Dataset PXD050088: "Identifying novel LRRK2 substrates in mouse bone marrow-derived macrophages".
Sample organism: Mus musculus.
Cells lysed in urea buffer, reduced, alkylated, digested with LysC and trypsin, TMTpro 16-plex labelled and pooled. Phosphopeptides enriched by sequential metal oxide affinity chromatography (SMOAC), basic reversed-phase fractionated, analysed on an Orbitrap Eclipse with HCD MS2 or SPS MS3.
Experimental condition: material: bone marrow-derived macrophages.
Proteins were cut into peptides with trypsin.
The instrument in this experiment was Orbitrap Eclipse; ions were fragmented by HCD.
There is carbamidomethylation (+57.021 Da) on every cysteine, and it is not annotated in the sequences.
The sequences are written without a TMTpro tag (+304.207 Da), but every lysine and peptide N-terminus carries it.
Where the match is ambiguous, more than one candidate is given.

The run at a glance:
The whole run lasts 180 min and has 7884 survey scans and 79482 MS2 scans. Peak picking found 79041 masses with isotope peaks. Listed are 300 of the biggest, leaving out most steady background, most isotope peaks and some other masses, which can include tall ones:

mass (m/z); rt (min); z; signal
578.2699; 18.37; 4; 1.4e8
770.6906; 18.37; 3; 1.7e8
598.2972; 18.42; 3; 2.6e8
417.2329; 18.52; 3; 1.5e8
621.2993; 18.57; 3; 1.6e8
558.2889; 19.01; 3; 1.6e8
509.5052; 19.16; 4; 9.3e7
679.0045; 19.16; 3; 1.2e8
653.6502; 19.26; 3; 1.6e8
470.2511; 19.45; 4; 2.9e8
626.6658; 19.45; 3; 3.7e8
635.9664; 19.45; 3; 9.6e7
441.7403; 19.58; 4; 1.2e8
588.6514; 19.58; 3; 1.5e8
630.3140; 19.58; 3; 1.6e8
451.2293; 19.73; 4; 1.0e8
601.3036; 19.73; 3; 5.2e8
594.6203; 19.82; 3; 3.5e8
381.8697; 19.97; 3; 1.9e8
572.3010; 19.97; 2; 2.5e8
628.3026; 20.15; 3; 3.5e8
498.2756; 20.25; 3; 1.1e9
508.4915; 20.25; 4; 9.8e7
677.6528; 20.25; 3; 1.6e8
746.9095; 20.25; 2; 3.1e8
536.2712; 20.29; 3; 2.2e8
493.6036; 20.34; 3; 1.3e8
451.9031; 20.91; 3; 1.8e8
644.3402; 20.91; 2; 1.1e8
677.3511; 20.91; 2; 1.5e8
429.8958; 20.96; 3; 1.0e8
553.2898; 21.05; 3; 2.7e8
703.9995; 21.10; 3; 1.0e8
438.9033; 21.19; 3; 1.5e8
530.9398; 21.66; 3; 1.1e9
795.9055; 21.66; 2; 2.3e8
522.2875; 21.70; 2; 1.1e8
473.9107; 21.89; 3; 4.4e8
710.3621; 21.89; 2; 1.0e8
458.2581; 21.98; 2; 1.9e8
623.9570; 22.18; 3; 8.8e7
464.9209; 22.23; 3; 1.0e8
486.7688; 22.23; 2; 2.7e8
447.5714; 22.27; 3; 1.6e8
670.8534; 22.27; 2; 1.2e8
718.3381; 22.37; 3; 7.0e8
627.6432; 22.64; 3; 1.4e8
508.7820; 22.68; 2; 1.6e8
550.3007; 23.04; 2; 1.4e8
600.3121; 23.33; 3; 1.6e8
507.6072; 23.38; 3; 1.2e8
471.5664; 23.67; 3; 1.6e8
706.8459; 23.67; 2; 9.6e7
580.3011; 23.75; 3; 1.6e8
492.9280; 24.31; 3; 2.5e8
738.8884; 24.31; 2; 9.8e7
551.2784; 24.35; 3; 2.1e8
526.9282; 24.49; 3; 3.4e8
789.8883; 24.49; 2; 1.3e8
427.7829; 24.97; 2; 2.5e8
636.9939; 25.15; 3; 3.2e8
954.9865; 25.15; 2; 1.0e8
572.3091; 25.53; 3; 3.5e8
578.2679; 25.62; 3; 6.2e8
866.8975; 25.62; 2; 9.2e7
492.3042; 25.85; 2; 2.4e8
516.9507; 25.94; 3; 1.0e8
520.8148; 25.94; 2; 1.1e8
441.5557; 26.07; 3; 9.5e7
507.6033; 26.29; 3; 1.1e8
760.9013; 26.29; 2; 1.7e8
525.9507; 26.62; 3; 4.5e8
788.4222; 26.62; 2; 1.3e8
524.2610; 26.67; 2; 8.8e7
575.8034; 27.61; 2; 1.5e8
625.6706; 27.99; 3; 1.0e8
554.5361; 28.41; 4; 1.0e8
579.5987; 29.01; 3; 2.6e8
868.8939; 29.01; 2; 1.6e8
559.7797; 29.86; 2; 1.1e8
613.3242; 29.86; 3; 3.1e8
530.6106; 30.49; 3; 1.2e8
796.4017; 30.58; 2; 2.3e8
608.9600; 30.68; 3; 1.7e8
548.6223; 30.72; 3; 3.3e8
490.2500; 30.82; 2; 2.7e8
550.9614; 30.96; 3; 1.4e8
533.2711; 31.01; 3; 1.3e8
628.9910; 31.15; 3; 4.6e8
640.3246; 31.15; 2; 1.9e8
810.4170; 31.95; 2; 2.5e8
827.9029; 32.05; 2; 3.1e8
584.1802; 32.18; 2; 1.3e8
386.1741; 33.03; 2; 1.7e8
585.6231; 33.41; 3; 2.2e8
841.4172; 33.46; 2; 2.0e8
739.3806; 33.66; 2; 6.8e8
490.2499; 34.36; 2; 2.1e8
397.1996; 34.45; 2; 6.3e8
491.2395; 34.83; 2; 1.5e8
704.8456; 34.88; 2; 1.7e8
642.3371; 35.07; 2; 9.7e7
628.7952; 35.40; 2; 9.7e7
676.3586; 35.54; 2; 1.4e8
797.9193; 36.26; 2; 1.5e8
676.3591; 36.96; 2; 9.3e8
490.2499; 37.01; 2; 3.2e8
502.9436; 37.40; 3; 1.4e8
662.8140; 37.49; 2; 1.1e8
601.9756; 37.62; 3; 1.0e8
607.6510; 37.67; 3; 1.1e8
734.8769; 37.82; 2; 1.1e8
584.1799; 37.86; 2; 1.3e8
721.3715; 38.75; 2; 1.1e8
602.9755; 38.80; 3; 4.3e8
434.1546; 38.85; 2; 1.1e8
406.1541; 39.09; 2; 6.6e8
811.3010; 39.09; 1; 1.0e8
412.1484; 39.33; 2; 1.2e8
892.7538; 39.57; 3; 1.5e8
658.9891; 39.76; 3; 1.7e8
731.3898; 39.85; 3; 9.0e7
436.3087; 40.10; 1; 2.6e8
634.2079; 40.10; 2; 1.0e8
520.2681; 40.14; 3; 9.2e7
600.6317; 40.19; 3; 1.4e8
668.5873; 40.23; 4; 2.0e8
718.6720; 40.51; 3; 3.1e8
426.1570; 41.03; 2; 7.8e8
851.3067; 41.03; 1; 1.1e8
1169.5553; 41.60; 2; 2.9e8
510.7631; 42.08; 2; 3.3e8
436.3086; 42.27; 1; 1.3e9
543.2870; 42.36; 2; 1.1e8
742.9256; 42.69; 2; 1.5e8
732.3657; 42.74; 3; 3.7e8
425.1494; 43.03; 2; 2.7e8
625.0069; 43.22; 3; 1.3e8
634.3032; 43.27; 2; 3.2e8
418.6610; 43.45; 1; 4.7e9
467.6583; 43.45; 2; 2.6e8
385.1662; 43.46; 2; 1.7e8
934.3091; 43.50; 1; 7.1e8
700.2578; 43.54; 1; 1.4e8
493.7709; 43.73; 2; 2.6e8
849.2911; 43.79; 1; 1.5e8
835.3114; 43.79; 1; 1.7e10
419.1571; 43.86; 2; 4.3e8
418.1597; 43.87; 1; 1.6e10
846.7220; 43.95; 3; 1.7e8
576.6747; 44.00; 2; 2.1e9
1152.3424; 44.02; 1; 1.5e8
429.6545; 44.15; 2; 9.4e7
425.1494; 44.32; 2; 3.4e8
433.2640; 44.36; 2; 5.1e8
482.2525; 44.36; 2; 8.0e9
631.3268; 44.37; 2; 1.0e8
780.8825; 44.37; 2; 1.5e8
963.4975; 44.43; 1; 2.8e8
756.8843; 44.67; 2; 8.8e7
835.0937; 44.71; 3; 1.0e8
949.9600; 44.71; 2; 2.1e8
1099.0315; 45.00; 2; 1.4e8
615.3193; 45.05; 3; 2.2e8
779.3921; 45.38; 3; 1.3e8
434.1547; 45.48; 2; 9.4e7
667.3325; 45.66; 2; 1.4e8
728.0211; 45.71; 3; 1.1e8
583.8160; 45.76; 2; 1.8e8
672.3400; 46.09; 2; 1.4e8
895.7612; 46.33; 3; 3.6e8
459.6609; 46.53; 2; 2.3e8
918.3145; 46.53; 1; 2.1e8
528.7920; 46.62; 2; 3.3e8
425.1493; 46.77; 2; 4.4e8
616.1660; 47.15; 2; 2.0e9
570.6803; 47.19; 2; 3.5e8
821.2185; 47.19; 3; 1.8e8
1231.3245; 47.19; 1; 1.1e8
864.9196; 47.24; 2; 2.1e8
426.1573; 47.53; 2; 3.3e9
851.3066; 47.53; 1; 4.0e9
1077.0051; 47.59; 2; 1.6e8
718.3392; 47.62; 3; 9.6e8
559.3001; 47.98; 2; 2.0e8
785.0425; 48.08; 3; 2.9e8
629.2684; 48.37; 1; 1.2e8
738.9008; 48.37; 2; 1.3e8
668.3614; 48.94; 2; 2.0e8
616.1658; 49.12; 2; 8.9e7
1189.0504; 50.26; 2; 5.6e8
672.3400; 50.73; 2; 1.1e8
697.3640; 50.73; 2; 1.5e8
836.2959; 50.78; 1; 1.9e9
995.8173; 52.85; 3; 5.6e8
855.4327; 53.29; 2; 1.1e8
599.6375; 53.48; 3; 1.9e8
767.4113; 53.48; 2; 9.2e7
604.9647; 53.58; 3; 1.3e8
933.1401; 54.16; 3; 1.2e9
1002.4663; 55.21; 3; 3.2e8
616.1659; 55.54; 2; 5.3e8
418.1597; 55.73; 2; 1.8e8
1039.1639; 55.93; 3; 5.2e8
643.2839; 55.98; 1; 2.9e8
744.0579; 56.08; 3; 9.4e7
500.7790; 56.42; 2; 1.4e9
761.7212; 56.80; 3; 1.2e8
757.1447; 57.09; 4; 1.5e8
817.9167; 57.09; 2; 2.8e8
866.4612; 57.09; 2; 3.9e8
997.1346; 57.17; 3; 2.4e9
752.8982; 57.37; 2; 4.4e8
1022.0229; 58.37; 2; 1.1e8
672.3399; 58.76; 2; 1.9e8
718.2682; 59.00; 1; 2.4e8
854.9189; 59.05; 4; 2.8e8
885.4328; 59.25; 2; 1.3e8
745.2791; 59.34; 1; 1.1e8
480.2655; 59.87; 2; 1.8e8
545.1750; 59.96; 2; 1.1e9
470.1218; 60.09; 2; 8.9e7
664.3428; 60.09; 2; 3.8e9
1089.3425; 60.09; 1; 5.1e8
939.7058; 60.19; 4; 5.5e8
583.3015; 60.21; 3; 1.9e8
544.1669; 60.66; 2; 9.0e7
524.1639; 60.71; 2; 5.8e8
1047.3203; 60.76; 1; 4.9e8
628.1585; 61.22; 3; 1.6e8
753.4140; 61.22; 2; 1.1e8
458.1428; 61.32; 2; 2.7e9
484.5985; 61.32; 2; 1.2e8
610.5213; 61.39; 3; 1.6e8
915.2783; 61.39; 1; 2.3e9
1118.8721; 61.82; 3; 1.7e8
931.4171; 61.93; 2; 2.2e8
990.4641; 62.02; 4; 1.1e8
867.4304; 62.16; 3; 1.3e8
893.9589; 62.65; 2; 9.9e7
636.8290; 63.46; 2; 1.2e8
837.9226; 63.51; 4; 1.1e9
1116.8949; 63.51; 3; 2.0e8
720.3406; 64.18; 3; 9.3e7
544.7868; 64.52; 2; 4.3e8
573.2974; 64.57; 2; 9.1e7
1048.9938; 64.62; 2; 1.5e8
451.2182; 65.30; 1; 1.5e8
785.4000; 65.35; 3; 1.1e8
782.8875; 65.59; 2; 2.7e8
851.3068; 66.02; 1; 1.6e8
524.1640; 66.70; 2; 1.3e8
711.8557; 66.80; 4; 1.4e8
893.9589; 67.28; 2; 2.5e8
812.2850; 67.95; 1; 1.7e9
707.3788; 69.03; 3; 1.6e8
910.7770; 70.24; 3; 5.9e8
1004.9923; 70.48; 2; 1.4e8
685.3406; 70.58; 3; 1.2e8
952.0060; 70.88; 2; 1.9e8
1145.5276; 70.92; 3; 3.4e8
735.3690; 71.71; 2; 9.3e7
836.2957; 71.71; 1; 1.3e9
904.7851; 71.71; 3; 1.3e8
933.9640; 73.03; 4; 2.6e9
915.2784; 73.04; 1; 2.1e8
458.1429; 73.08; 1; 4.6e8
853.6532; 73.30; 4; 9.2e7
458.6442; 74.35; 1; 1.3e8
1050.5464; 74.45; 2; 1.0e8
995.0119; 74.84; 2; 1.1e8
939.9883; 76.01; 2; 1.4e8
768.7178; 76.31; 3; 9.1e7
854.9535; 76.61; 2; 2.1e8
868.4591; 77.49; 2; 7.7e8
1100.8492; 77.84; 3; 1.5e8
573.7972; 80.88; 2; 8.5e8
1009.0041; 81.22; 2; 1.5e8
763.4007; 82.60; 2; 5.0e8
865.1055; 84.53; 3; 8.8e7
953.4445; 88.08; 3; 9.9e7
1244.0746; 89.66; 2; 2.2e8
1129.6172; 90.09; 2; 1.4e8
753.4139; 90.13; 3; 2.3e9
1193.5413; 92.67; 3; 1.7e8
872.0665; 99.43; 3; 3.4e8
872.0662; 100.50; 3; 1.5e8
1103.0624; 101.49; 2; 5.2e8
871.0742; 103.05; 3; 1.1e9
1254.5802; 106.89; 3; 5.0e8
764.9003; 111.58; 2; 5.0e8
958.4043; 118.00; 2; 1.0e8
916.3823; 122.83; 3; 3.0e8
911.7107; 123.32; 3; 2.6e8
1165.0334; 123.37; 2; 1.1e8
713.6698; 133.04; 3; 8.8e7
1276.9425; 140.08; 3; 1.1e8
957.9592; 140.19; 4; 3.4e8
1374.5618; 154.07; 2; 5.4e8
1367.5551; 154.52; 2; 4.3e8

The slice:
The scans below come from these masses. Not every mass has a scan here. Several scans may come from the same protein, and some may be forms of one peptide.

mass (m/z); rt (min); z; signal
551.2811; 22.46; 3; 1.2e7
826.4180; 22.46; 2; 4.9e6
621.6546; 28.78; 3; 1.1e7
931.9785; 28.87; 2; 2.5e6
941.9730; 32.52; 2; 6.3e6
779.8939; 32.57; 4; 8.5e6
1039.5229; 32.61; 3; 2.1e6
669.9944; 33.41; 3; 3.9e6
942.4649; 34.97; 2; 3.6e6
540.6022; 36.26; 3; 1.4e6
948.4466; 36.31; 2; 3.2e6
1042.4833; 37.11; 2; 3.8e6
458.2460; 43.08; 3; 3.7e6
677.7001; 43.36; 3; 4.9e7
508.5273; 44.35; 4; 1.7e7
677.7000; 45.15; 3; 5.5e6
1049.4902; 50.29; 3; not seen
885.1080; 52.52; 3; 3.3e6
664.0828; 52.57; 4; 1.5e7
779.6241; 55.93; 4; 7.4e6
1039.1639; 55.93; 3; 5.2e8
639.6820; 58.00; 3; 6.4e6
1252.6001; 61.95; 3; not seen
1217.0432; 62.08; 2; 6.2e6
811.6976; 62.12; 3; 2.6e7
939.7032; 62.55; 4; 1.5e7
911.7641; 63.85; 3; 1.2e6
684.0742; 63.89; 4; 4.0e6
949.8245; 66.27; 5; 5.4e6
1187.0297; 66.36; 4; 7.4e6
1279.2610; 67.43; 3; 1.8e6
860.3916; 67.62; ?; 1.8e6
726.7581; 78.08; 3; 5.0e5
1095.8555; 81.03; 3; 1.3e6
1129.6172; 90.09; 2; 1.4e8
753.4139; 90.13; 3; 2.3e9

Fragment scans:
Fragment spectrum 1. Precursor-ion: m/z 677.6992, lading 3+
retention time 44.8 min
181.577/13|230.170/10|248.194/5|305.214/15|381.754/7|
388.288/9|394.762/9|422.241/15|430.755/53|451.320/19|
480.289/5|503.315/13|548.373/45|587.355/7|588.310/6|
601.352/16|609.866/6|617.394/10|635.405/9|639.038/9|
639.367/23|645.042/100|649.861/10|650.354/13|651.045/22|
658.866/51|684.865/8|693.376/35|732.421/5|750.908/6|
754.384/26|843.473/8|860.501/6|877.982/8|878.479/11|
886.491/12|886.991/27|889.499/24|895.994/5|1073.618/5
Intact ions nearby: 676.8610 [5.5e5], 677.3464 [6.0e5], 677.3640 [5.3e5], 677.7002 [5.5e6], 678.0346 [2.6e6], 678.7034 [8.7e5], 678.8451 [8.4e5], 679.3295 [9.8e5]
Peak annotations: 305.21 tag ion, 422.24 b5-NH3(2+), 430.76 b5(2+), 451.32 y1, 480.29 b6(2+), 548.37 y2, 601.35 b8(2+), 617.39 y3-H3PO4, 645.04 parent-H3PO4(3+), 649.86 b9-H2O(2+), 650.35 b9-NH3(2+), 658.87 b9(2+), 693.38 b10-H3PO4(2+), 732.42 y4-H3PO4, 843.47 b5-NH3, 860.50 b5, 1073.62 y7-H3PO4
Matches:
1. RRAGDVLEDS(ph)PK | 0.99
From: Hepatoma-derived growth factor (Hdgf, P51859)

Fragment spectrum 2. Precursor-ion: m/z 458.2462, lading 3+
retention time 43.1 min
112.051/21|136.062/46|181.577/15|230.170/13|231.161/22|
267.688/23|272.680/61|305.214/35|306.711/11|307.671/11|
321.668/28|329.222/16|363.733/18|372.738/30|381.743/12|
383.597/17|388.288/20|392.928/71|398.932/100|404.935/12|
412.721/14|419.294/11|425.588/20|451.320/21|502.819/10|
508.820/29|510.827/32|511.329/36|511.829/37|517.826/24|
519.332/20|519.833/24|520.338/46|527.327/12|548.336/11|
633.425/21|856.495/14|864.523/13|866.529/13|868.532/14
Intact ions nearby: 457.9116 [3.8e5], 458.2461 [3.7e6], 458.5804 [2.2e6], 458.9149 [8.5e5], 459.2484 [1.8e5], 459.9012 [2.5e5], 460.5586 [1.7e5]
Peak annotations: nothing assigned
Matches: not identified

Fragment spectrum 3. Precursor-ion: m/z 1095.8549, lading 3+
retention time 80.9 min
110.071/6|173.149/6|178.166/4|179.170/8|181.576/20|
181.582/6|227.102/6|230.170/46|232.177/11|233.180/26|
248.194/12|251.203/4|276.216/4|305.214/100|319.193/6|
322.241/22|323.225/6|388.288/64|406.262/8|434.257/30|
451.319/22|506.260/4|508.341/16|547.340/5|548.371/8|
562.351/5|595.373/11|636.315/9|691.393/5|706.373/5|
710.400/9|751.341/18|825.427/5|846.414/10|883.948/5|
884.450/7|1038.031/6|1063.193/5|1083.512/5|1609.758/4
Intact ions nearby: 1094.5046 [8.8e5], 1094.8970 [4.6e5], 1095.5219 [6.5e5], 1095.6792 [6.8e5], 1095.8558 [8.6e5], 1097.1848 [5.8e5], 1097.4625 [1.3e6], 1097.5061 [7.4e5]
Peak annotations: nothing assigned
Matches: unassigned

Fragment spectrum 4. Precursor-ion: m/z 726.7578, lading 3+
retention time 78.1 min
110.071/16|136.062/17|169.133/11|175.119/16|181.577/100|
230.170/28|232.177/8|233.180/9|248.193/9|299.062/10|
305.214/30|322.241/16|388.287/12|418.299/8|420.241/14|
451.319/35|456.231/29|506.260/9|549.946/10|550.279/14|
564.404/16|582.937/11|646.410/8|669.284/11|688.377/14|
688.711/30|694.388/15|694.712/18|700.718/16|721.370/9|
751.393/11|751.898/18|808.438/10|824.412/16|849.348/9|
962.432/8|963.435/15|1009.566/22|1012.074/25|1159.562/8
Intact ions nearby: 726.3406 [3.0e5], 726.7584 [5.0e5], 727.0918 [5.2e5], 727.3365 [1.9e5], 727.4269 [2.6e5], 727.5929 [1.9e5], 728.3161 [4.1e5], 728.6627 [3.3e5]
Peak annotations: 305.21 tag ion, 420.24 b1, 451.32 y1, 564.40 y2, 646.41 b3, 751.39 b10(2+), 751.90 b10(2+)+i
Matches:
1. DIIRQPSEEEIIK | 0.90
From: Astrocytic phosphoprotein PEA-15 (Pea15, Q62048)

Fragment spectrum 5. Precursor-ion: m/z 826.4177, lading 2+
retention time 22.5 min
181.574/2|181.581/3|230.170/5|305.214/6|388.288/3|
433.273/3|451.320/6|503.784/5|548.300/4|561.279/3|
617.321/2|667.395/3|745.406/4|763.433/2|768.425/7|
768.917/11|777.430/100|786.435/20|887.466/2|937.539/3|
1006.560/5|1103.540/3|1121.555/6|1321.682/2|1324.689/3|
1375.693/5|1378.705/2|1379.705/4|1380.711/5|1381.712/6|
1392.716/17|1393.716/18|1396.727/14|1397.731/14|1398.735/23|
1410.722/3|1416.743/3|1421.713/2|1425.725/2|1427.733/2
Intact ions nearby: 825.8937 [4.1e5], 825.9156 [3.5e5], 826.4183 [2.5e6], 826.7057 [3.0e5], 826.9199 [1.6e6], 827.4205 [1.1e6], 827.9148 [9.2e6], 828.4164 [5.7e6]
Peak annotations: 305.21 tag ion, 433.27 b1, 451.32 y1, 503.78 y6-H3PO4(2+), 548.30 b2, 617.32 b3-H3PO4, 667.40 y3, 777.43 parent-H3PO4(2+), 887.47 b5-H3PO4, 937.54 y5, 1006.56 y6-H3PO4, 1103.54 b7-H3PO4
Matches:
1. QDS(ph)NRSEK | 0.99
From: Protein PRRC2C (Prrc2c, Q3TLH4)

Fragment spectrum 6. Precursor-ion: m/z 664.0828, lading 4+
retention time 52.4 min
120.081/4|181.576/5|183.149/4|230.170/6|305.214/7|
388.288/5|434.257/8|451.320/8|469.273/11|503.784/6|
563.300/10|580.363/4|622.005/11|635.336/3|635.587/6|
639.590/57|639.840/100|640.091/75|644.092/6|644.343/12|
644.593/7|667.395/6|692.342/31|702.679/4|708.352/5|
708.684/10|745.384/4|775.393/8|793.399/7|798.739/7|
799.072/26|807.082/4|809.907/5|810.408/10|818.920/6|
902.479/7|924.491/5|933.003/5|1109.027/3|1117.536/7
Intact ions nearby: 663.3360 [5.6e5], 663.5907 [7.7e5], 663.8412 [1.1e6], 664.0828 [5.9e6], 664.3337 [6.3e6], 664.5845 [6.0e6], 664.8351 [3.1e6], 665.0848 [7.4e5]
Peak annotations: 120.08 immonium F, 305.21 tag ion, 434.26 b1, 451.32 y1, 469.27 y5(2+), 503.78 y6-H3PO4(2+), 563.30 b2, 580.36 y2, 639.59 parent-H3PO4(4+), 639.84 parent-H3PO4(4+)+i, 640.09 parent-H3PO4(4+)+2i, 667.40 y3, 692.34 b3, 775.39 b10(2+), 809.91 b11-H3PO4(2+), 902.48 b5
Matches:
1. EEEPIFTRQDS(ph)NRSEK | 0.98
From: Protein PRRC2C (Prrc2c, Q3TLH4)

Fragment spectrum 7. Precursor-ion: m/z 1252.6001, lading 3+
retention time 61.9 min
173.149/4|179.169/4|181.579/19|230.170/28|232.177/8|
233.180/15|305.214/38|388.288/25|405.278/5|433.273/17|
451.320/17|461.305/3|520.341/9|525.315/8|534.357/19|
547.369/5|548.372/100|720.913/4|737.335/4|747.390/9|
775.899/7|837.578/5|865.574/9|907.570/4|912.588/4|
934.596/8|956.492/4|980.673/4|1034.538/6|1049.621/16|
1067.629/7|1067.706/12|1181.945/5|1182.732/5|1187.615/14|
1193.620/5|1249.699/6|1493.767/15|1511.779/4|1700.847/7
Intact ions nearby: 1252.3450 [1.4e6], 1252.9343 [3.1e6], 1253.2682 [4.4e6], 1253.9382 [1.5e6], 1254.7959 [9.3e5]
Peak annotations: 305.21 tag ion, 405.28 a1, 433.27 b1, 451.32 y1, 520.34 SK internal, 525.32 b4-H3PO4(2+), 534.36 y4(2+), 548.37 y2, 720.91 y7(2+), 747.39 b8-H3PO4(2+), 775.90 b9-H3PO4(2+), 837.58 a2, 865.57 b2, 934.60 b3-H3PO4, 980.67 y3, 1049.62 b4-H3PO4, 1067.71 y4, 1182.73 y5, 1249.70 b6-H3PO4, 1493.77 b8-H3PO4
Matches:
1. QKS(ph)DAEEDGVTGS(ph)QDEEDSKPK | 0.65
2. QKS(ph)DAEEDGVT(ph)GSQDEEDSKPK | 0.35
Positional isomers that this scan does not fully resolve.
From: Calnexin (Canx, P35564)

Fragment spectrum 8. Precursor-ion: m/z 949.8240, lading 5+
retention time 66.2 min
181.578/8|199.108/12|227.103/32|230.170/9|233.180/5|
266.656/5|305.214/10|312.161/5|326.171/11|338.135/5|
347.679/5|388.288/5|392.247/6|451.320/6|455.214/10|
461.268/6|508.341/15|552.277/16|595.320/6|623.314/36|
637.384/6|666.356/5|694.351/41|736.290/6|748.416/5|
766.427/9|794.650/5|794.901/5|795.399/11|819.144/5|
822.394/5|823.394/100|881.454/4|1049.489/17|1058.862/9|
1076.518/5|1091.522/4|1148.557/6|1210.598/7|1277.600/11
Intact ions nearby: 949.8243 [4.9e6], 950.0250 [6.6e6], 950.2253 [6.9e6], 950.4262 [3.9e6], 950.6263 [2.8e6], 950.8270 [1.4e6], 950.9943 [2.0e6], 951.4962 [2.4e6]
Peak annotations: 199.11 EP-CO internal, 227.10 EP internal, 305.21 tag ion, 326.17 PEV internal, 392.25 b1, 451.32 y1, 455.21 EPEV internal, 508.34 y2, 552.28 b2, 595.32 a3, 623.31 b3, 637.38 y3, 666.36 a4, 694.35 b4, 748.42 y4-H2O, 766.43 y4, 795.40 a5, 823.39 b5, 881.45 y5, 1049.49 b7, 1148.56 b8, 1277.60 b9
Matches:
1. SCAAEPEVEPEAHEGDGDKKGS(ph)AEGS(ph)S(ph)DEEGK | 0.70
From: Hepatoma-derived growth factor (Hdgf, P51859), if the peptide is right

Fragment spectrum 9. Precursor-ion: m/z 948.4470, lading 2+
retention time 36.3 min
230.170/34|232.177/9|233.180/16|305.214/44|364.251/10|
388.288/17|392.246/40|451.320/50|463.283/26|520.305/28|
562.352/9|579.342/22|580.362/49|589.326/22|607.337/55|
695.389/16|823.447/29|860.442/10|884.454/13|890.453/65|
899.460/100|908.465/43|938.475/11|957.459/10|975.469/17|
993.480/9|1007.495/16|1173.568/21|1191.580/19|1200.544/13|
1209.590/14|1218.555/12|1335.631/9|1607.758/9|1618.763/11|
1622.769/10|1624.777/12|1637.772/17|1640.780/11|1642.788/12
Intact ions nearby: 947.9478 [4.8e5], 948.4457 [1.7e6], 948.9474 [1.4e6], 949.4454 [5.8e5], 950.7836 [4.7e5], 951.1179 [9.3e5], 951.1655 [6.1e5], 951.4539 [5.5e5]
Peak annotations: 305.21 tag ion, 364.25 a1, 392.25 b1, 451.32 y1, 463.28 b2, 520.31 b3, 562.35 y2-H2O, 579.34 a4, 580.36 y2, 589.33 b4-H2O, 607.34 b4, 695.39 y3, 823.45 y4, 860.44 b7-H3PO4, 899.46 parent-H3PO4(2+), 938.48 y5, 975.47 b8-H3PO4, 1007.50 y6-H3PO4, 1191.58 y8-H3PO4, 1218.56 b10-H3PO4, 1335.63 y10-H3PO4
Matches:
1. SAGSPSS(ph)DQDEK | 0.85
2. SAGSPS(ph)SDQDEK | 0.10
Positional isomers that this scan does not fully resolve.
From: Protein PRRC2C (Prrc2c, Q3TLH4)

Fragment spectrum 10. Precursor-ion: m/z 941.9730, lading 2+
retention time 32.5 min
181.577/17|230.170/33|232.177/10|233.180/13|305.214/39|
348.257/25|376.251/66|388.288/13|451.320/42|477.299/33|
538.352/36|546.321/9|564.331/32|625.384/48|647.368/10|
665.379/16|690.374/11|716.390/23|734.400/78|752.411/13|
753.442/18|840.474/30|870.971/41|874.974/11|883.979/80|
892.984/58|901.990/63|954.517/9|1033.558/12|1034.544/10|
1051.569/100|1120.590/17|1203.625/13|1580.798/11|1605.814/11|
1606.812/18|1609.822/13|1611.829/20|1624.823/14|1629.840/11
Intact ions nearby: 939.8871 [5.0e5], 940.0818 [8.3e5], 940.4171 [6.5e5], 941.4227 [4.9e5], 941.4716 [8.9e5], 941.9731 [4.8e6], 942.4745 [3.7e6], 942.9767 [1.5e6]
Peak annotations: 305.21 tag ion, 348.26 a1, 376.25 b1, 451.32 y1, 477.30 b2, 538.35 y2, 546.32 b3-H2O, 564.33 b3, 625.38 y3, 647.37 b4-H2O, 665.38 b4, 734.40 b5-H3PO4, 753.44 y4, 840.47 y5, 892.98 parent-H3PO4(2+), 954.52 y6, 1033.56 y7-H2O, 1034.54 y7-NH3, 1051.57 y7, 1120.59 y8-H3PO4
Matches:
1. ATSTS(ph)PNSQSSK | 0.99
From: Protein PRRC2C (Prrc2c, Q3TLH4)

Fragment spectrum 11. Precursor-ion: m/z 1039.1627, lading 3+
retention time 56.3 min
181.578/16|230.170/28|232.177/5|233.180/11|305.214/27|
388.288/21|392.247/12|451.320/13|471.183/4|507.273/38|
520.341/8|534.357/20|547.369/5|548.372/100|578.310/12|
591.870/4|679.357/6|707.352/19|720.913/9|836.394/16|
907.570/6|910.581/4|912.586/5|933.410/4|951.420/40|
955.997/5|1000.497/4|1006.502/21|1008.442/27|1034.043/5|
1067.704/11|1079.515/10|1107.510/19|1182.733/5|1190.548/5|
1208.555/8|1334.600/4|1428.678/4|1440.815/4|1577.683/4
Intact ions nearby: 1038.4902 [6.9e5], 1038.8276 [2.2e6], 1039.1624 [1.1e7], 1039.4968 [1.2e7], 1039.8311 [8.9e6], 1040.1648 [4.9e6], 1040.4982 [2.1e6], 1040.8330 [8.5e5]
Peak annotations: 305.21 tag ion, 392.25 b1, 451.32 y1, 507.27 b2, 520.34 SK internal, 534.36 y4(2+), 548.37 y2, 578.31 b3, 591.87 y5(2+), 679.36 a4, 707.35 b4, 720.91 y7(2+), 836.39 b5, 933.41 b6-H2O, 951.42 b6, 956.00 y12-H3PO4(2+), 1006.50 parent-H3PO4(3+), 1008.44 b7, 1034.04 y14-H3PO4(2+), 1067.70 y4, 1079.52 a8, 1107.51 b8, 1182.73 y5, 1190.55 b9-H2O, 1208.56 b9, 1334.60 b11-H3PO4, 1440.82 y7, 1577.68 b13-H3PO4
Matches:
1. SDAEEDGVTGS(ph)QDEEDSKPK | 0.95
2. SDAEEDGVT(ph)GSQDEEDSKPK | 0.05
Positional isomers that this scan does not fully resolve.
From: Calnexin (Canx, P35564)

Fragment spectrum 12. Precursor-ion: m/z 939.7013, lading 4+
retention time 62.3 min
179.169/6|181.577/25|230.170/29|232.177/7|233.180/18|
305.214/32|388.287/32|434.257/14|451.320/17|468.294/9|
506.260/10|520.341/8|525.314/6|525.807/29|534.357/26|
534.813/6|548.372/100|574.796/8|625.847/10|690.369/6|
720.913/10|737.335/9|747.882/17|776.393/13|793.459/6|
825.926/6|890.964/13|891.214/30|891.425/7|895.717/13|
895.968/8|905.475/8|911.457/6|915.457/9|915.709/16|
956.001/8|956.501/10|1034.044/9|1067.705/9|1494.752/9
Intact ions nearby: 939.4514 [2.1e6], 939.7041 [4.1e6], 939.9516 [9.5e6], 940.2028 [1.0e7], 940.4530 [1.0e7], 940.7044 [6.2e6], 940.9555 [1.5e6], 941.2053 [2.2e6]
Relative to scan 11, this peptide measures about 640.31 Da heavier. The peaks in common include scan 11's y1, y2, y4, y4(2+) and y7(2+).
Peak annotations: 305.21 tag ion, 451.32 y1, 525.31 b4-H3PO4(2+), 534.36 y4(2+), 548.37 y2, 720.91 y7(2+), 905.48 y11-H3PO4(2+), 956.00 y12-H3PO4(2+), 956.50 y12-H3PO4(2+)+i, 1034.04 y14-H3PO4(2+), 1067.71 y4
Matches:
1. QKS(ph)DAEEDGVTGS(ph)QDEEDSKPK | 0.85
2. QKS(ph)DAEEDGVT(ph)GSQDEEDSKPK | 0.05
Positional isomers that this scan does not fully resolve.
From: Calnexin (Canx, P35564)

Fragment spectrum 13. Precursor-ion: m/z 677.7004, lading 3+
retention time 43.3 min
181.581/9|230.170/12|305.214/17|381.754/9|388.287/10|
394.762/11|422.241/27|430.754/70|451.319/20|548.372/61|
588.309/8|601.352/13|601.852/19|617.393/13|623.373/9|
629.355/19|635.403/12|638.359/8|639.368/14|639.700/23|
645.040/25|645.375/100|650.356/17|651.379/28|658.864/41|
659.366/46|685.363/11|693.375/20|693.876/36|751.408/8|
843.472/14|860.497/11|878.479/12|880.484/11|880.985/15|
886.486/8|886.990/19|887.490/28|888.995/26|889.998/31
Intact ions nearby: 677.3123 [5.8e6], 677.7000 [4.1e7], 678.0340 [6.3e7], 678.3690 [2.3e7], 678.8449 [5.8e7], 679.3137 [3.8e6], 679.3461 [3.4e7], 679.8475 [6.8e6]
Same precursor as scan 1. Shared peaks include scan 1's b5, b5(2+), b8(2+), b9(2+), y1 and y2.
Peak annotations: 305.21 tag ion, 422.24 b5-NH3(2+), 430.75 b5(2+), 451.32 y1, 548.37 y2, 601.35 b8(2+), 601.85 b8(2+)+i, 617.39 y3-H3PO4, 645.04 parent-H3PO4(3+), 650.36 b9-NH3(2+), 658.86 b9(2+), 659.37 b9(2+)+i, 693.38 b10-H3PO4(2+), 843.47 b5-NH3, 860.50 b5
Matches:
1. RRAGDVLEDS(ph)PK | 0.90
From: Hepatoma-derived growth factor (Hdgf, P51859)

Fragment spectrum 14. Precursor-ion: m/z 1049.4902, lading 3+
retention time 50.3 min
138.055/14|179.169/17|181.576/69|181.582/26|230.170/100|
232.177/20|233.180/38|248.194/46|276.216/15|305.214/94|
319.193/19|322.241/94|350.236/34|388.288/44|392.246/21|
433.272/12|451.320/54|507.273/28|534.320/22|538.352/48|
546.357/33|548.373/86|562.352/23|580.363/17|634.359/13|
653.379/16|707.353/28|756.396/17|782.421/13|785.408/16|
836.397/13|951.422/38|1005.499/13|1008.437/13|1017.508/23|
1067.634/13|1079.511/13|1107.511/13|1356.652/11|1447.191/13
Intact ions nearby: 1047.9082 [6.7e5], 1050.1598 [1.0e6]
Peak annotations: 305.21 tag ion, 433.27 b1, 451.32 y1, 534.32 b4(2+), 538.35 y2, 634.36 b6(2+), 653.38 y3, 756.40 b8(2+), 782.42 y4, 1067.63 b4
Matches:
1. QKSDAEEDGVTGS(ph)QDEEDSK | 0.55
2. QKSDAEEDGVT(ph)GSQDEEDSK | 0.35
Positional isomers that this scan does not fully resolve.
From: Calnexin (Canx, P35564)

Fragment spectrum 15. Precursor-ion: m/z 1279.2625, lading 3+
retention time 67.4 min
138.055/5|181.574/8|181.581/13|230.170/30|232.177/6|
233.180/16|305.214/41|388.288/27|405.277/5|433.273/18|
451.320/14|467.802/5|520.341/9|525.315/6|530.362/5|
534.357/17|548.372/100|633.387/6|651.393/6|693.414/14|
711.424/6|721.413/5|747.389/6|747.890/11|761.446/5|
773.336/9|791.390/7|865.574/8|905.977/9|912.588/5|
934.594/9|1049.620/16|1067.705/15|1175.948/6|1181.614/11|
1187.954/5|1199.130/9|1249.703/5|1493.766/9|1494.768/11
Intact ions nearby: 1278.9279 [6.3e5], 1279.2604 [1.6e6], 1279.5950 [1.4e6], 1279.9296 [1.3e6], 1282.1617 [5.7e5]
Against scan 12, the neutral mass is about 79.99 Da heavier. Shared peaks include scan 12's y1, y2, y4 and y4(2+).
Peak annotations: 305.21 tag ion, 405.28 a1, 433.27 b1, 451.32 y1, 467.80 b3-H3PO4(2+), 520.34 SK internal, 525.32 b4-H3PO4(2+), 530.36 y2-H2O, 534.36 y4(2+), 548.37 y2, 747.39 b8-H3PO4(2+), 747.89 b8-H3PO4(2+)+i, 865.57 b2, 934.59 b3-H3PO4, 1049.62 b4-H3PO4, 1067.71 y4, 1249.70 b6-H3PO4, 1493.77 b8-H3PO4, 1494.77 b8-H3PO4+i
Matches:
1. QKS(ph)DAEEDGVT(ph)GS(ph)QDEEDSKPK | 0.90
From: Calnexin (Canx, P35564)

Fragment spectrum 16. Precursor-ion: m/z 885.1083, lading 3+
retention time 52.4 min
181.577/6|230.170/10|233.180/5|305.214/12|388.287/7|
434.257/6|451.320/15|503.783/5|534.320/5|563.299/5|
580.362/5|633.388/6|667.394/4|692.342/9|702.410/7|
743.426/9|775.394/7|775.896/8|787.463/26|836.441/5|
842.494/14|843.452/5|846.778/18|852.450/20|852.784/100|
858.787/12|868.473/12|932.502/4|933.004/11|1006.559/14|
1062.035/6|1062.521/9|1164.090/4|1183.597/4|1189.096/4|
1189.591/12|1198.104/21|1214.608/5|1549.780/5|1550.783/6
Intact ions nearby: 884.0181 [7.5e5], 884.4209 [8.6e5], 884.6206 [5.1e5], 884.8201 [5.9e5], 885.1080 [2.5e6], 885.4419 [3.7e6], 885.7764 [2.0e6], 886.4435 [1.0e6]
The same neutral mass as scan 6, at another charge and at about the same time. Shared peaks include that scan's b1, b2, b3, b10(2+), y1, y2 and y3.
Peak annotations: 305.21 tag ion, 434.26 b1, 451.32 y1, 503.78 y6-H3PO4(2+), 563.30 b2, 580.36 y2, 667.39 y3, 692.34 b3, 775.39 b10(2+), 775.90 b10(2+)+i, 852.45 parent-H3PO4(3+), 932.50 y13-H3PO4(2+), 1006.56 y6-H3PO4, 1549.78 b10, 1550.78 b10+i
Matches:
1. EEEPIFTRQDS(ph)NRSEK | 0.55
2. EEEPIFTRQDSNRS(ph)EK | 0.35
Positional isomers that this scan does not fully resolve.
From: Protein PRRC2C (Prrc2c, Q3TLH4)

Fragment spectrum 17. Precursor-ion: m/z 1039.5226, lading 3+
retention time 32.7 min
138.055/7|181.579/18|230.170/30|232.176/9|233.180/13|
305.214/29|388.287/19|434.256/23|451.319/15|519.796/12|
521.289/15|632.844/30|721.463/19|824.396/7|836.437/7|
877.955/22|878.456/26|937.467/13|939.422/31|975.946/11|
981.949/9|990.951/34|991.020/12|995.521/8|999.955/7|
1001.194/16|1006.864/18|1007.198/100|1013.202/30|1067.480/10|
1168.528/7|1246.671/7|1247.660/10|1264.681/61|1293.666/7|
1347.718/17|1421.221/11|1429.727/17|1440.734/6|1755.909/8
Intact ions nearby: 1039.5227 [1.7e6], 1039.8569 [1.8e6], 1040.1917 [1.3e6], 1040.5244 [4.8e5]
Peak annotations: 305.21 tag ion, 434.26 b1, 451.32 y1, 519.80 y6(2+), 521.29 b2, 632.84 y8(2+), 721.46 y3, 824.40 b5, 836.44 b10(2+), 877.96 b11-H3PO4(2+), 878.46 b11-H3PO4(2+)+i, 939.42 b6, 1006.86 parent-H3PO4(3+), 1067.48 b7, 1168.53 b8, 1246.67 y8-H2O, 1247.66 y8-NH3, 1264.68 y8, 1347.72 y9-H3PO4
Matches:
1. ESSSEDQTAKT(ph)PESTENRK | 0.99
From: Protein PRRC2C (Prrc2c, Q3TLH4)

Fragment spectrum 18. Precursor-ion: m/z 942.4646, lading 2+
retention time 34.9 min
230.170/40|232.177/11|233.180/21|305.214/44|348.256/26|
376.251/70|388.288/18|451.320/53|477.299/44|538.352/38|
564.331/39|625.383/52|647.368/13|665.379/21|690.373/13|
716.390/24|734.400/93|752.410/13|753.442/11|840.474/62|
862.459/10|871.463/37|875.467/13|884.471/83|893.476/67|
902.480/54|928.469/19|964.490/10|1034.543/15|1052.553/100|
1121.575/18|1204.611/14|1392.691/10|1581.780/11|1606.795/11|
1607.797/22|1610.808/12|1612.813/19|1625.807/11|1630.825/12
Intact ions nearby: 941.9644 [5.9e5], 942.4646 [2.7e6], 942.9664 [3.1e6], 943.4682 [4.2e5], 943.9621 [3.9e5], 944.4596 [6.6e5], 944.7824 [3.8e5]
Against scan 10, this peptide measures about 0.98 Da heavier. Recurring here: scan 10's b1, b2, b3, b4, y1, y2, y3 and y4.
Peak annotations: 305.21 tag ion, 348.26 a1, 376.25 b1, 451.32 y1, 477.30 b2, 538.35 y2, 564.33 b3, 625.38 y3, 647.37 b4-H2O, 665.38 b4, 734.40 b5-H2O, 752.41 b5, 753.44 y4, 893.48 parent-H3PO4(2+), 964.49 b7, 1034.54 y7-H3PO4, 1121.58 y8-H3PO4
Matches:
1. ATSTSPN(deam)S(ph)QSSK | 0.90
From: Protein PRRC2C (Prrc2c, Q3TLH4)

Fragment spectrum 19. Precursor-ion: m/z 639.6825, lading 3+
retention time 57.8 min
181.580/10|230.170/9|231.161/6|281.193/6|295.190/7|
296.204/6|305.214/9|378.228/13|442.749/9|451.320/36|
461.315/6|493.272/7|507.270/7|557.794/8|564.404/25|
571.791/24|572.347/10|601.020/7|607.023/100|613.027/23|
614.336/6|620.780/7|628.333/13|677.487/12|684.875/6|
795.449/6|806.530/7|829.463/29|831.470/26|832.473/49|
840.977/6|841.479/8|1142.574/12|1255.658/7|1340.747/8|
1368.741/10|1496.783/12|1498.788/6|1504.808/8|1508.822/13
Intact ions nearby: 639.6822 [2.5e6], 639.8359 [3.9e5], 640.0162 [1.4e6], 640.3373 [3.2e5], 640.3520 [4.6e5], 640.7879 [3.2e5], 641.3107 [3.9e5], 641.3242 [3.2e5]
Relative to scan 4, this peptide measures about 261.23 Da lighter. Shared peaks include scan 4's y1 and y2. Shifted by that mass, divided by the ion's charge: that scan's b10(2+) to 620.78 (b7(2+) here).
Peak annotations: 231.16 b1(2+), 295.19 b2(2+), 305.21 tag ion, 378.23 b4-H3PO4(2+), 442.75 b5-H3PO4(2+), 451.32 y1, 461.32 b1, 507.27 b6-H3PO4(2+), 564.40 y2, 571.79 b7-H3PO4(2+), 572.35 b2-NH3, 607.02 parent-H3PO4(3+), 620.78 b7(2+), 628.33 b8-H3PO4(2+), 677.49 y3, 684.88 b9-H3PO4(2+), 806.53 y4, 1142.57 b7-H3PO4, 1255.66 b8-H3PO4, 1368.74 b9-H3PO4
Matches:
1. RQPS(ph)EEEIIK | 0.99
From: Astrocytic phosphoprotein PEA-15 (Pea15, Q62048)

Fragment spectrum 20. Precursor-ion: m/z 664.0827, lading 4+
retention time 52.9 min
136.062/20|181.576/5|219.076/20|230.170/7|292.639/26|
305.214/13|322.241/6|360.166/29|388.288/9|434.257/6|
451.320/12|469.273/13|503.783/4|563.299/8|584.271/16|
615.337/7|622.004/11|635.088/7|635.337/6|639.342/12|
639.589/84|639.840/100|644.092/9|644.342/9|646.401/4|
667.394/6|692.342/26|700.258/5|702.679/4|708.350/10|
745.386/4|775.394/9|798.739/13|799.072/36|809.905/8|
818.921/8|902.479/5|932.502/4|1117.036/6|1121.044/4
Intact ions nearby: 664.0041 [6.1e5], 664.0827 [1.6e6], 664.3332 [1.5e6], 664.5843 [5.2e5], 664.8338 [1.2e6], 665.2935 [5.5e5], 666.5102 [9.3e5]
The same precursor as scan 6 and at about the same time. The peaks in common include scan 6's b1, b2, b3, b5, b10(2+), y1, y3 and y5(2+).
Peak annotations: 305.21 tag ion, 434.26 b1, 451.32 y1, 469.27 y5(2+), 503.78 y6-H3PO4(2+), 563.30 b2, 639.59 parent-H3PO4(4+), 639.84 parent-H3PO4(4+)+i, 667.39 y3, 692.34 b3, 775.39 b10(2+), 809.91 b11-H3PO4(2+), 902.48 b5, 932.50 y13-H3PO4(2+)
Matches:
1. EEEPIFTRQDS(ph)NRSEK | 0.98
From: Protein PRRC2C (Prrc2c, Q3TLH4)

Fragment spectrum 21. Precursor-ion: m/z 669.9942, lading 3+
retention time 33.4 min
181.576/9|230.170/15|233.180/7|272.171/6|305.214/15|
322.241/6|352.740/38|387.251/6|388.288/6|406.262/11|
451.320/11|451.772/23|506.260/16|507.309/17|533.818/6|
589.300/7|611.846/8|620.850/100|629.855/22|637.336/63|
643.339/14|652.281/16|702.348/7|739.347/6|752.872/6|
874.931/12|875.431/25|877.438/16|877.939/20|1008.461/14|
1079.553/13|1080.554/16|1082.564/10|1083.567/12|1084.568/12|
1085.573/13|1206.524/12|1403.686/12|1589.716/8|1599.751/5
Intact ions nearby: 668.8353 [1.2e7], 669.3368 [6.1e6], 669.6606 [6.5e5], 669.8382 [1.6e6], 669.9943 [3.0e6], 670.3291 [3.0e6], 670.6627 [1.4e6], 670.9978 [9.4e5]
Peak annotations: 305.21 tag ion, 352.74 y3(2+), 387.25 y4-H3PO4(2+), 406.26 b1, 451.32 y1, 451.77 y5-H3PO4(2+), 507.31 b2, 589.30 y7-H3PO4(2+), 637.34 parent-H3PO4(3+), 702.35 y9-H3PO4(2+), 752.87 y10-H3PO4(2+), 875.43 b5-H2O, 1008.46 b6, 1206.52 b8-H3PO4, 1403.69 y9-H3PO4
Matches:
1. TTPECDES(ph)PRK | 0.99
From: Protein FRA10AC1 homolog (Fra10ac1, Q8BP78)

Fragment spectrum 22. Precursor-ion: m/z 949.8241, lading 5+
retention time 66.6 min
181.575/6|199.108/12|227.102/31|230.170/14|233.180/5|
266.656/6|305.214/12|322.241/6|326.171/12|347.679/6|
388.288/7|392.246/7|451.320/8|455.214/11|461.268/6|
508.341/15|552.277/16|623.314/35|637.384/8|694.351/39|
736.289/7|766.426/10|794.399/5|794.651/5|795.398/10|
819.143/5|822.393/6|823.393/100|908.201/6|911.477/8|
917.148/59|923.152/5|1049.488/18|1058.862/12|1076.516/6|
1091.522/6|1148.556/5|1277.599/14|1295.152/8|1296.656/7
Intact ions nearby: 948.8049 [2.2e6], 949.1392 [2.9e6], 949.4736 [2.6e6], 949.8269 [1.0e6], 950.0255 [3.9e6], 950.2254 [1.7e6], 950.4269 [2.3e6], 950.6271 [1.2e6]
Peak annotations: 199.11 EP-CO internal, 227.10 EP internal, 305.21 tag ion, 326.17 PEV internal, 392.25 b1, 451.32 y1, 455.21 EPEV internal, 508.34 y2, 552.28 b2, 623.31 b3, 637.38 y3, 694.35 b4, 766.43 y4, 795.40 a5, 823.39 b5, 1049.49 b7, 1148.56 b8, 1277.60 b9
Matches:
1. SCAAEPEVEPEAHEGDGDKKGS(ph)AEGS(ph)S(ph)DEEGK | 0.70
From: Hepatoma-derived growth factor (Hdgf, P51859), if the peptide is right

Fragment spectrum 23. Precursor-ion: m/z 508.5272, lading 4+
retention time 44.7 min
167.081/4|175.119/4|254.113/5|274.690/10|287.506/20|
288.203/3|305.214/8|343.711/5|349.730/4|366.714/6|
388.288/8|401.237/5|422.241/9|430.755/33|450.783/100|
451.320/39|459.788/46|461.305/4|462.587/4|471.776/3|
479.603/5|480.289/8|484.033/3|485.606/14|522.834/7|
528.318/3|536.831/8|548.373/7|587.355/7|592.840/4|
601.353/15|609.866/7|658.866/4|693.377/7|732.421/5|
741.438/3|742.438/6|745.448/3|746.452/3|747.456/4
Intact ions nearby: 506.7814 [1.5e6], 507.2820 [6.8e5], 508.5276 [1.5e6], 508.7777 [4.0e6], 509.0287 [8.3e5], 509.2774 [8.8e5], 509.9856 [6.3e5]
Same neutral mass as scan 13, in a different charge state. Shared peaks include scan 13's b5(2+), b8(2+), b9(2+), y1 and y2.
Peak annotations: 274.69 y2(2+), 287.51 b5(3+), 305.21 tag ion, 366.71 y4-H3PO4(2+), 401.24 b8(3+), 422.24 b5-NH3(2+), 430.76 b5(2+), 451.32 y1, 471.78 b6-NH3(2+), 480.29 b6(2+), 484.03 parent-H3PO4(4+), 528.32 b7-NH3(2+), 536.83 b7(2+), 548.37 y2, 592.84 b8-NH3(2+), 601.35 b8(2+), 658.87 b9(2+), 693.38 b10-H3PO4(2+), 732.42 y4-H3PO4
Matches:
1. RRAGDVLEDS(ph)PK | 0.99
From: Hepatoma-derived growth factor (Hdgf, P51859)

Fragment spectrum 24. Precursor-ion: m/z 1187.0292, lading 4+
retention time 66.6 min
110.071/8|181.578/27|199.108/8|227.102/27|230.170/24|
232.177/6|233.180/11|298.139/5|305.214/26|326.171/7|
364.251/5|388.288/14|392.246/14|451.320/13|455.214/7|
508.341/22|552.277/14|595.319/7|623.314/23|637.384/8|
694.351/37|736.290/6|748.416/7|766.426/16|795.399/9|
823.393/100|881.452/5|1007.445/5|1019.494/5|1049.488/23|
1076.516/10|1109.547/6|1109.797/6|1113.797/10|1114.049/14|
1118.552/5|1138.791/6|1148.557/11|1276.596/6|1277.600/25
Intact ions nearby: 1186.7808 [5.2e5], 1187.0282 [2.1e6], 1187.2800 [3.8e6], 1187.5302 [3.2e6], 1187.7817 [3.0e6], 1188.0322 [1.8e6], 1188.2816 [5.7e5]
Peak annotations: 110.07 immonium H, 199.11 EP-CO internal, 227.10 EP internal, 298.14 AEP internal, 305.21 tag ion, 326.17 PEV internal, 364.25 a1, 392.25 b1, 451.32 y1, 455.21 EPEV internal, 508.34 y2, 552.28 b2, 595.32 a3, 623.31 b3, 637.38 y3, 694.35 b4, 748.42 y4-H2O, 766.43 y4, 795.40 a5, 823.39 b5, 881.45 y5, 1049.49 b7, 1148.56 b8, 1277.60 b9
Matches:
1. SCAAEPEVEPEAHEGDGDKKGS(ph)AEGS(ph)S(ph)DEEGK | 0.70
From: Hepatoma-derived growth factor (Hdgf, P51859), if the peptide is right

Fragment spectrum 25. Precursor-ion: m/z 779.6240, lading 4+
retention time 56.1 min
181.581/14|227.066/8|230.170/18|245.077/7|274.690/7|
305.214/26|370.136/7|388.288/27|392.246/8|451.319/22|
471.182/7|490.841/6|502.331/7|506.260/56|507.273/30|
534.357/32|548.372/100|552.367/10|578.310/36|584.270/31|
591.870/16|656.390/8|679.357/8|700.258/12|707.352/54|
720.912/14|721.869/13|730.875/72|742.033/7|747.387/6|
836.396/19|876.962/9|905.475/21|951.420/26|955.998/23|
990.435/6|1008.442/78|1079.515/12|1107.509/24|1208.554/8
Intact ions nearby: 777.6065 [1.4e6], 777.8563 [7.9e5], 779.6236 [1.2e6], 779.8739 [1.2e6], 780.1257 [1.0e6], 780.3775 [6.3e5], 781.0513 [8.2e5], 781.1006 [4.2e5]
The same neutral mass as scan 11, at another charge and at about the same time. Shared peaks include scan 11's b7, b8, b9, y1, y2, y4(2+), y5(2+) and y7(2+).
Peak annotations: 227.07 ED-H2O internal, 245.08 ED internal, 274.69 y2(2+), 305.21 tag ion, 392.25 b1, 451.32 y1, 490.84 y3(2+), 507.27 b2, 534.36 y4(2+), 548.37 y2, 578.31 b3, 591.87 y5(2+), 656.39 y6(2+), 679.36 a4, 707.35 b4, 720.91 y7(2+), 836.40 b5, 876.96 y10-H3PO4(2+), 905.48 y11-H3PO4(2+), 951.42 b6, 956.00 y12-H3PO4(2+), 990.44 b7-H2O, 1008.44 b7, 1079.52 a8, 1107.51 b8, 1208.55 b9
Matches:
1. SDAEEDGVTGS(ph)QDEEDSKPK | 0.99
From: Calnexin (Canx, P35564)

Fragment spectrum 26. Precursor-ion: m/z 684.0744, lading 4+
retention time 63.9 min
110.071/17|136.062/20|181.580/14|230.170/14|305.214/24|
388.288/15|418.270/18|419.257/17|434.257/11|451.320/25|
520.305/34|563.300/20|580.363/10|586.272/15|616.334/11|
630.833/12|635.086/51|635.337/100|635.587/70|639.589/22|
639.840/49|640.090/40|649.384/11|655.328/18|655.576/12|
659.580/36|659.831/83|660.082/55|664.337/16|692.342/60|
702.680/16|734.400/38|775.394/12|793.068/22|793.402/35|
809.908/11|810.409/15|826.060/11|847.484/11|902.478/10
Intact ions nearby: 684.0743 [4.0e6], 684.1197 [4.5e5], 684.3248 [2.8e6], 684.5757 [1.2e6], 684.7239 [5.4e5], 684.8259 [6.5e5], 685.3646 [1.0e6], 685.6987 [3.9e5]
Relative to scan 6, this peptide measures about 79.97 Da heavier. Shared peaks include scan 6's b1, b2, b3, b5, b10(2+), y1 and y2.
Peak annotations: 305.21 tag ion, 434.26 b1, 451.32 y1, 563.30 b2, 580.36 y2, 649.38 y3-H3PO4, 659.58 parent-H3PO4(4+), 659.83 parent-H3PO4(4+)+i, 660.08 parent-H3PO4(4+)+2i, 692.34 b3, 775.39 b10(2+), 809.91 b11-H3PO4(2+), 810.41 b11-H3PO4(2+)+i, 902.48 b5
Matches:
1. EEEPIFTRQDS(ph)NRS(ph)EK | 0.95
From: Protein PRRC2C (Prrc2c, Q3TLH4)

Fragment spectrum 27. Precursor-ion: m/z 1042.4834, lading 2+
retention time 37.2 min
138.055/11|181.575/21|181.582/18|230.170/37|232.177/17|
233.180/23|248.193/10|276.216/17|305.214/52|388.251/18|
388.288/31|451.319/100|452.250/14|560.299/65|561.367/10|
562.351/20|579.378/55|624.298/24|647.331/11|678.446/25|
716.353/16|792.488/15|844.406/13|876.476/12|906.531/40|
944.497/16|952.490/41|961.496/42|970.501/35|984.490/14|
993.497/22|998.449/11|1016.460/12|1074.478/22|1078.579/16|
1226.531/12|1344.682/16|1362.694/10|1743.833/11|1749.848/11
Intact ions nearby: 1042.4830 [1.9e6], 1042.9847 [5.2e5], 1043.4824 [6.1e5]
Peak annotations: 305.21 tag ion, 451.32 y1, 452.25 b1, 560.30 b3-CH4SO, 561.37 y2-H2O, 562.35 y2-NH3, 579.38 y2, 624.30 b3, 678.45 y3, 792.49 y4, 906.53 y5, 993.50 parent-H3PO4(2+), 1078.58 y7, 1362.69 y10-H3PO4
Matches:
1. M(ox)GDS(ph)SQGDNNVQK | 0.70
2. M(ox)GDSS(ph)QGDNNVQK | 0.30
Positional isomers that this scan does not fully resolve.
From: Ubiquitin-protein ligase E3A (Ube3a, O08759)

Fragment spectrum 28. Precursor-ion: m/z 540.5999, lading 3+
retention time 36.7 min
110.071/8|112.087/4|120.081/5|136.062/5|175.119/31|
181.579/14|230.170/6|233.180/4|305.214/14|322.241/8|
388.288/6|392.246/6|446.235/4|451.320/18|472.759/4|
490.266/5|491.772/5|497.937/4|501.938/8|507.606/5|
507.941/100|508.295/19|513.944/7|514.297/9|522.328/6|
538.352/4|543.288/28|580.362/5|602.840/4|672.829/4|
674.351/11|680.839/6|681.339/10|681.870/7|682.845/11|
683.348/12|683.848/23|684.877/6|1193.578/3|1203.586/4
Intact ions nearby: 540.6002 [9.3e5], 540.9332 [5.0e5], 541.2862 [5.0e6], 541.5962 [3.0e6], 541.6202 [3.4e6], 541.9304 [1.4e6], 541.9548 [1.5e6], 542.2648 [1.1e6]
Peak annotations: 112.09 immonium R-NH3, 120.08 immonium F, 175.12 y1, 305.21 tag ion, 392.25 b1, 446.24 y4, 490.27 b6-H3PO4(2+), 507.94 parent-H3PO4(3+), 543.29 y5, 674.35 b10-H3PO4(2+)
Matches:
1. SFSS(ph)QRPGVDR | 0.45
2. SFS(ph)SQRPGVDR | 0.40
Positional isomers that this scan does not fully resolve.
From: Protein PRRC2C (Prrc2c, Q3TLH4)

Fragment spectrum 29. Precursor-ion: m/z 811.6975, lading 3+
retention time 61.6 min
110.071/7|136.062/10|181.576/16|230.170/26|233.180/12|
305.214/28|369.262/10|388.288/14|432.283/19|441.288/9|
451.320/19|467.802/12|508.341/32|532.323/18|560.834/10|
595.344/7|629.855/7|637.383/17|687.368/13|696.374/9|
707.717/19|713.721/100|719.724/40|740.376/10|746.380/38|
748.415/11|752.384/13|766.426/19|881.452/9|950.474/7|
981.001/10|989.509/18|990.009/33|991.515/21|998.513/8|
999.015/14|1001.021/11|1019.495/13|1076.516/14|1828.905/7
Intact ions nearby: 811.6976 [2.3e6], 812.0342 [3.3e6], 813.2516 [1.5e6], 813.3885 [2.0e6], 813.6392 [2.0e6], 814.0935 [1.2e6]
Peak annotations: 305.21 tag ion, 369.26 b1(2+), 432.28 b3-H3PO4(2+), 451.32 y1, 467.80 b4-H3PO4(2+), 508.34 y2, 532.32 b5-H3PO4(2+), 560.83 b6-H3PO4(2+), 637.38 y3, 748.42 y4-H2O, 766.43 y4, 881.45 y5, 950.47 y6-H3PO4
Matches:
1. KGS(ph)AEGS(ph)S(ph)DEEGK | 0.95
From: Hepatoma-derived growth factor (Hdgf, P51859)

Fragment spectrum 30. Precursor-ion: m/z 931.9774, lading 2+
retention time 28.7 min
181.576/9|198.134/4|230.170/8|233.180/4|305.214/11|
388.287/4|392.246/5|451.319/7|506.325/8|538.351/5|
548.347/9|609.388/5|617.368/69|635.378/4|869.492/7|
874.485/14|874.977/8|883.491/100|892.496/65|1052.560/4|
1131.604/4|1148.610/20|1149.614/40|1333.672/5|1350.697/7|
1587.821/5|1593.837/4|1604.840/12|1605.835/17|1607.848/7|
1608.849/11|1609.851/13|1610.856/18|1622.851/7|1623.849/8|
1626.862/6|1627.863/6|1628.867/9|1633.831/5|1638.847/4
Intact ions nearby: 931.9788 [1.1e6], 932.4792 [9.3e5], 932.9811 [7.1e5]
Peak annotations: 305.21 tag ion, 392.25 b1, 451.32 y1, 538.35 y2, 548.35 b2, 609.39 y3, 617.37 b3-H3PO4, 1148.61 y8
Matches:
1. SRS(ph)PPSEEASK | 0.95
From: Protein FRA10AC1 homolog (Fra10ac1, Q8BP78)

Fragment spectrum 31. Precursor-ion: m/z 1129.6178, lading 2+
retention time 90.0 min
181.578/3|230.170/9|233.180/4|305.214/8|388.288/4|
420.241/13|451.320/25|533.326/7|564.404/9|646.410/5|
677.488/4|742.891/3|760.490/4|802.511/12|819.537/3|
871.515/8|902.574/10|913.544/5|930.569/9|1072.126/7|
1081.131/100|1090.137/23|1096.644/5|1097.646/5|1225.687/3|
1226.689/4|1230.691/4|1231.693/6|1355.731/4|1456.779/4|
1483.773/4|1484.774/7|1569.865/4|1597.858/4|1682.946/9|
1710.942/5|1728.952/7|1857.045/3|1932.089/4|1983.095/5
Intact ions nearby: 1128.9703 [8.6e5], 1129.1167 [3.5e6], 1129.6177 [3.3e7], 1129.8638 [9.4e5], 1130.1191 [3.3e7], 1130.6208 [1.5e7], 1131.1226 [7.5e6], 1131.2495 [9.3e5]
Compared with scan 4, the neutral mass is about 79.97 Da heavier. The peaks in common include that scan's b1, b3, y1 and y2.
Peak annotations: 305.21 tag ion, 420.24 b1, 451.32 y1, 533.33 b2, 564.40 y2, 646.41 b3, 677.49 y3, 802.51 b4, 902.57 a5, 913.54 b5-NH3, 930.57 b5, 1096.64 b7-H3PO4, 1097.65 b7-H3PO4+i, 1225.69 b8-H3PO4, 1226.69 b8-H3PO4+i, 1230.69 y8-H3PO4, 1483.77 b10-H3PO4
Matches:
1. DIIRQPS(ph)EEEIIK | 0.99
From: Astrocytic phosphoprotein PEA-15 (Pea15, Q62048)

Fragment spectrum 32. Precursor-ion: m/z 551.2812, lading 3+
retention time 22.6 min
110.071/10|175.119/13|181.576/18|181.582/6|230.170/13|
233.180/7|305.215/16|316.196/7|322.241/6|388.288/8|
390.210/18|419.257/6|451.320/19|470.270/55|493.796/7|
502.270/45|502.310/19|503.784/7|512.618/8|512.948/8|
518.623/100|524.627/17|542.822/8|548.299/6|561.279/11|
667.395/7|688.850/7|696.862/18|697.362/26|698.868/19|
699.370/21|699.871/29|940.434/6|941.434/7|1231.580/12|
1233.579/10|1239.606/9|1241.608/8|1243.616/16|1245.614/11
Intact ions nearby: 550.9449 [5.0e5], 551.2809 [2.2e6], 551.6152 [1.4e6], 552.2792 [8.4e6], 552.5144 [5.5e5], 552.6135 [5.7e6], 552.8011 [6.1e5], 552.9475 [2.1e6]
The same neutral mass as scan 5, in a different charge state and at about the same time. The peaks in common include scan 5's b2, y1 and y3.
Peak annotations: 305.22 tag ion, 451.32 y1, 503.78 y6-H3PO4(2+), 518.62 parent-H3PO4(3+), 548.30 b2, 667.40 y3
Matches:
1. QDS(ph)NRSEK | 0.85
From: Protein PRRC2C (Prrc2c, Q3TLH4)

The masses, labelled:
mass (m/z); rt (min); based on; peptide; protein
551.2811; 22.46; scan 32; QDS(ph)NRSEK; Prrc2c
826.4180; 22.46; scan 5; QDS(ph)NRSEK; Prrc2c
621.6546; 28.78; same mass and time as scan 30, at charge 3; SRS(ph)PPSEEASK; Fra10ac1
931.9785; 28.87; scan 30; SRS(ph)PPSEEASK; Fra10ac1
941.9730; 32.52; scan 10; ATSTS(ph)PNSQSSK; Prrc2c
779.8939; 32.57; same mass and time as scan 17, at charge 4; ESSSEDQTAKT(ph)PESTENRK; Prrc2c
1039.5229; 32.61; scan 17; ESSSEDQTAKT(ph)PESTENRK; Prrc2c
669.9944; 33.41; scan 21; TTPECDES(ph)PRK; Fra10ac1
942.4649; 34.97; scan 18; ATSTSPN(deam)S(ph)QSSK; Prrc2c
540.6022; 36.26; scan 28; SFSS(ph)QRPGVDR (site uncertain); Prrc2c
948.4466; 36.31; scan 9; SAGSPSS(ph)DQDEK (site uncertain); Prrc2c
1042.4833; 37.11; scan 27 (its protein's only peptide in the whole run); M(ox)GDS(ph)SQGDNNVQK (site uncertain); Ube3a (rests on one peptide)
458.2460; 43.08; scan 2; unassigned; -
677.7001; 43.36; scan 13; RRAGDVLEDS(ph)PK; Hdgf
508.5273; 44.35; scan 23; RRAGDVLEDS(ph)PK; Hdgf
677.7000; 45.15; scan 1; RRAGDVLEDS(ph)PK; Hdgf
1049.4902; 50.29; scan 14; QKSDAEEDGVTGS(ph)QDEEDSK (site uncertain); Canx
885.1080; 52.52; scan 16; EEEPIFTRQDS(ph)NRSEK (site uncertain); Prrc2c
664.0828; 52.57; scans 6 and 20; EEEPIFTRQDS(ph)NRSEK; Prrc2c
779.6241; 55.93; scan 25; SDAEEDGVTGS(ph)QDEEDSKPK; Canx
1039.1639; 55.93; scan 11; SDAEEDGVTGS(ph)QDEEDSKPK (site uncertain); Canx
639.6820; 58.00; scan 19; RQPS(ph)EEEIIK; Pea15
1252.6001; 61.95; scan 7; QKS(ph)DAEEDGVTGS(ph)QDEEDSKPK (site uncertain); Canx
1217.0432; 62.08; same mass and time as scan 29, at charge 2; KGS(ph)AEGS(ph)S(ph)DEEGK; Hdgf
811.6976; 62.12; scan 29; KGS(ph)AEGS(ph)S(ph)DEEGK; Hdgf
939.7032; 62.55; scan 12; QKS(ph)DAEEDGVTGS(ph)QDEEDSKPK (site uncertain); Canx
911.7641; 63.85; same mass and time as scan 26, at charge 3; EEEPIFTRQDS(ph)NRS(ph)EK; Prrc2c
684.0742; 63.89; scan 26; EEEPIFTRQDS(ph)NRS(ph)EK; Prrc2c
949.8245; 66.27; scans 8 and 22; SCAAEPEVEPEAHEGDGDKKGS(ph)AEGS(ph)S(ph)DEEGK (uncertain); Hdgf, if the peptide is right
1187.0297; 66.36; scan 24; SCAAEPEVEPEAHEGDGDKKGS(ph)AEGS(ph)S(ph)DEEGK (uncertain); Hdgf, if the peptide is right
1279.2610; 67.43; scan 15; QKS(ph)DAEEDGVT(ph)GS(ph)QDEEDSKPK; Canx
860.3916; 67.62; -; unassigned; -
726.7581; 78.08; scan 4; DIIRQPSEEEIIK; Pea15
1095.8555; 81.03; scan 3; unassigned; -
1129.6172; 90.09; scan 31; DIIRQPS(ph)EEEIIK; Pea15
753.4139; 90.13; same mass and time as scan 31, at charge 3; DIIRQPS(ph)EEEIIK; Pea15

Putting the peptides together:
- Scans 1, 13, 23 and 29: 2 peptides of Hepatoma-derived growth factor (Hdgf, P51859). These scans cover residues 126-138 and 156-167 of its 237 residues. Scans 8, 22 and 24 may belong here too.
- Scans 4, 19 and 31: 2 peptides of Astrocytic phosphoprotein PEA-15 (Pea15, Q62048). These scans cover residues 110-122 of its 130 residues.
- Scans 5, 6, 9, 10, 16, 17, 18, 20, 26, 28 and 32: 6 peptides of Protein PRRC2C (Prrc2c, Q3TLH4). These scans cover residues 186-197, 348-366, 600-615, 1514-1524 and 2642-2653 of its 2846 residues.
- Scans 7, 11, 12, 14, 15 and 25: 3 peptides of Calnexin (Canx, P35564). These scans cover residues 551-572 of its 591 residues.
- Scans 21 and 30: 2 peptides of Protein FRA10AC1 homolog (Fra10ac1, Q8BP78). These scans cover residues 236-246 and 248-258 of its 315 residues.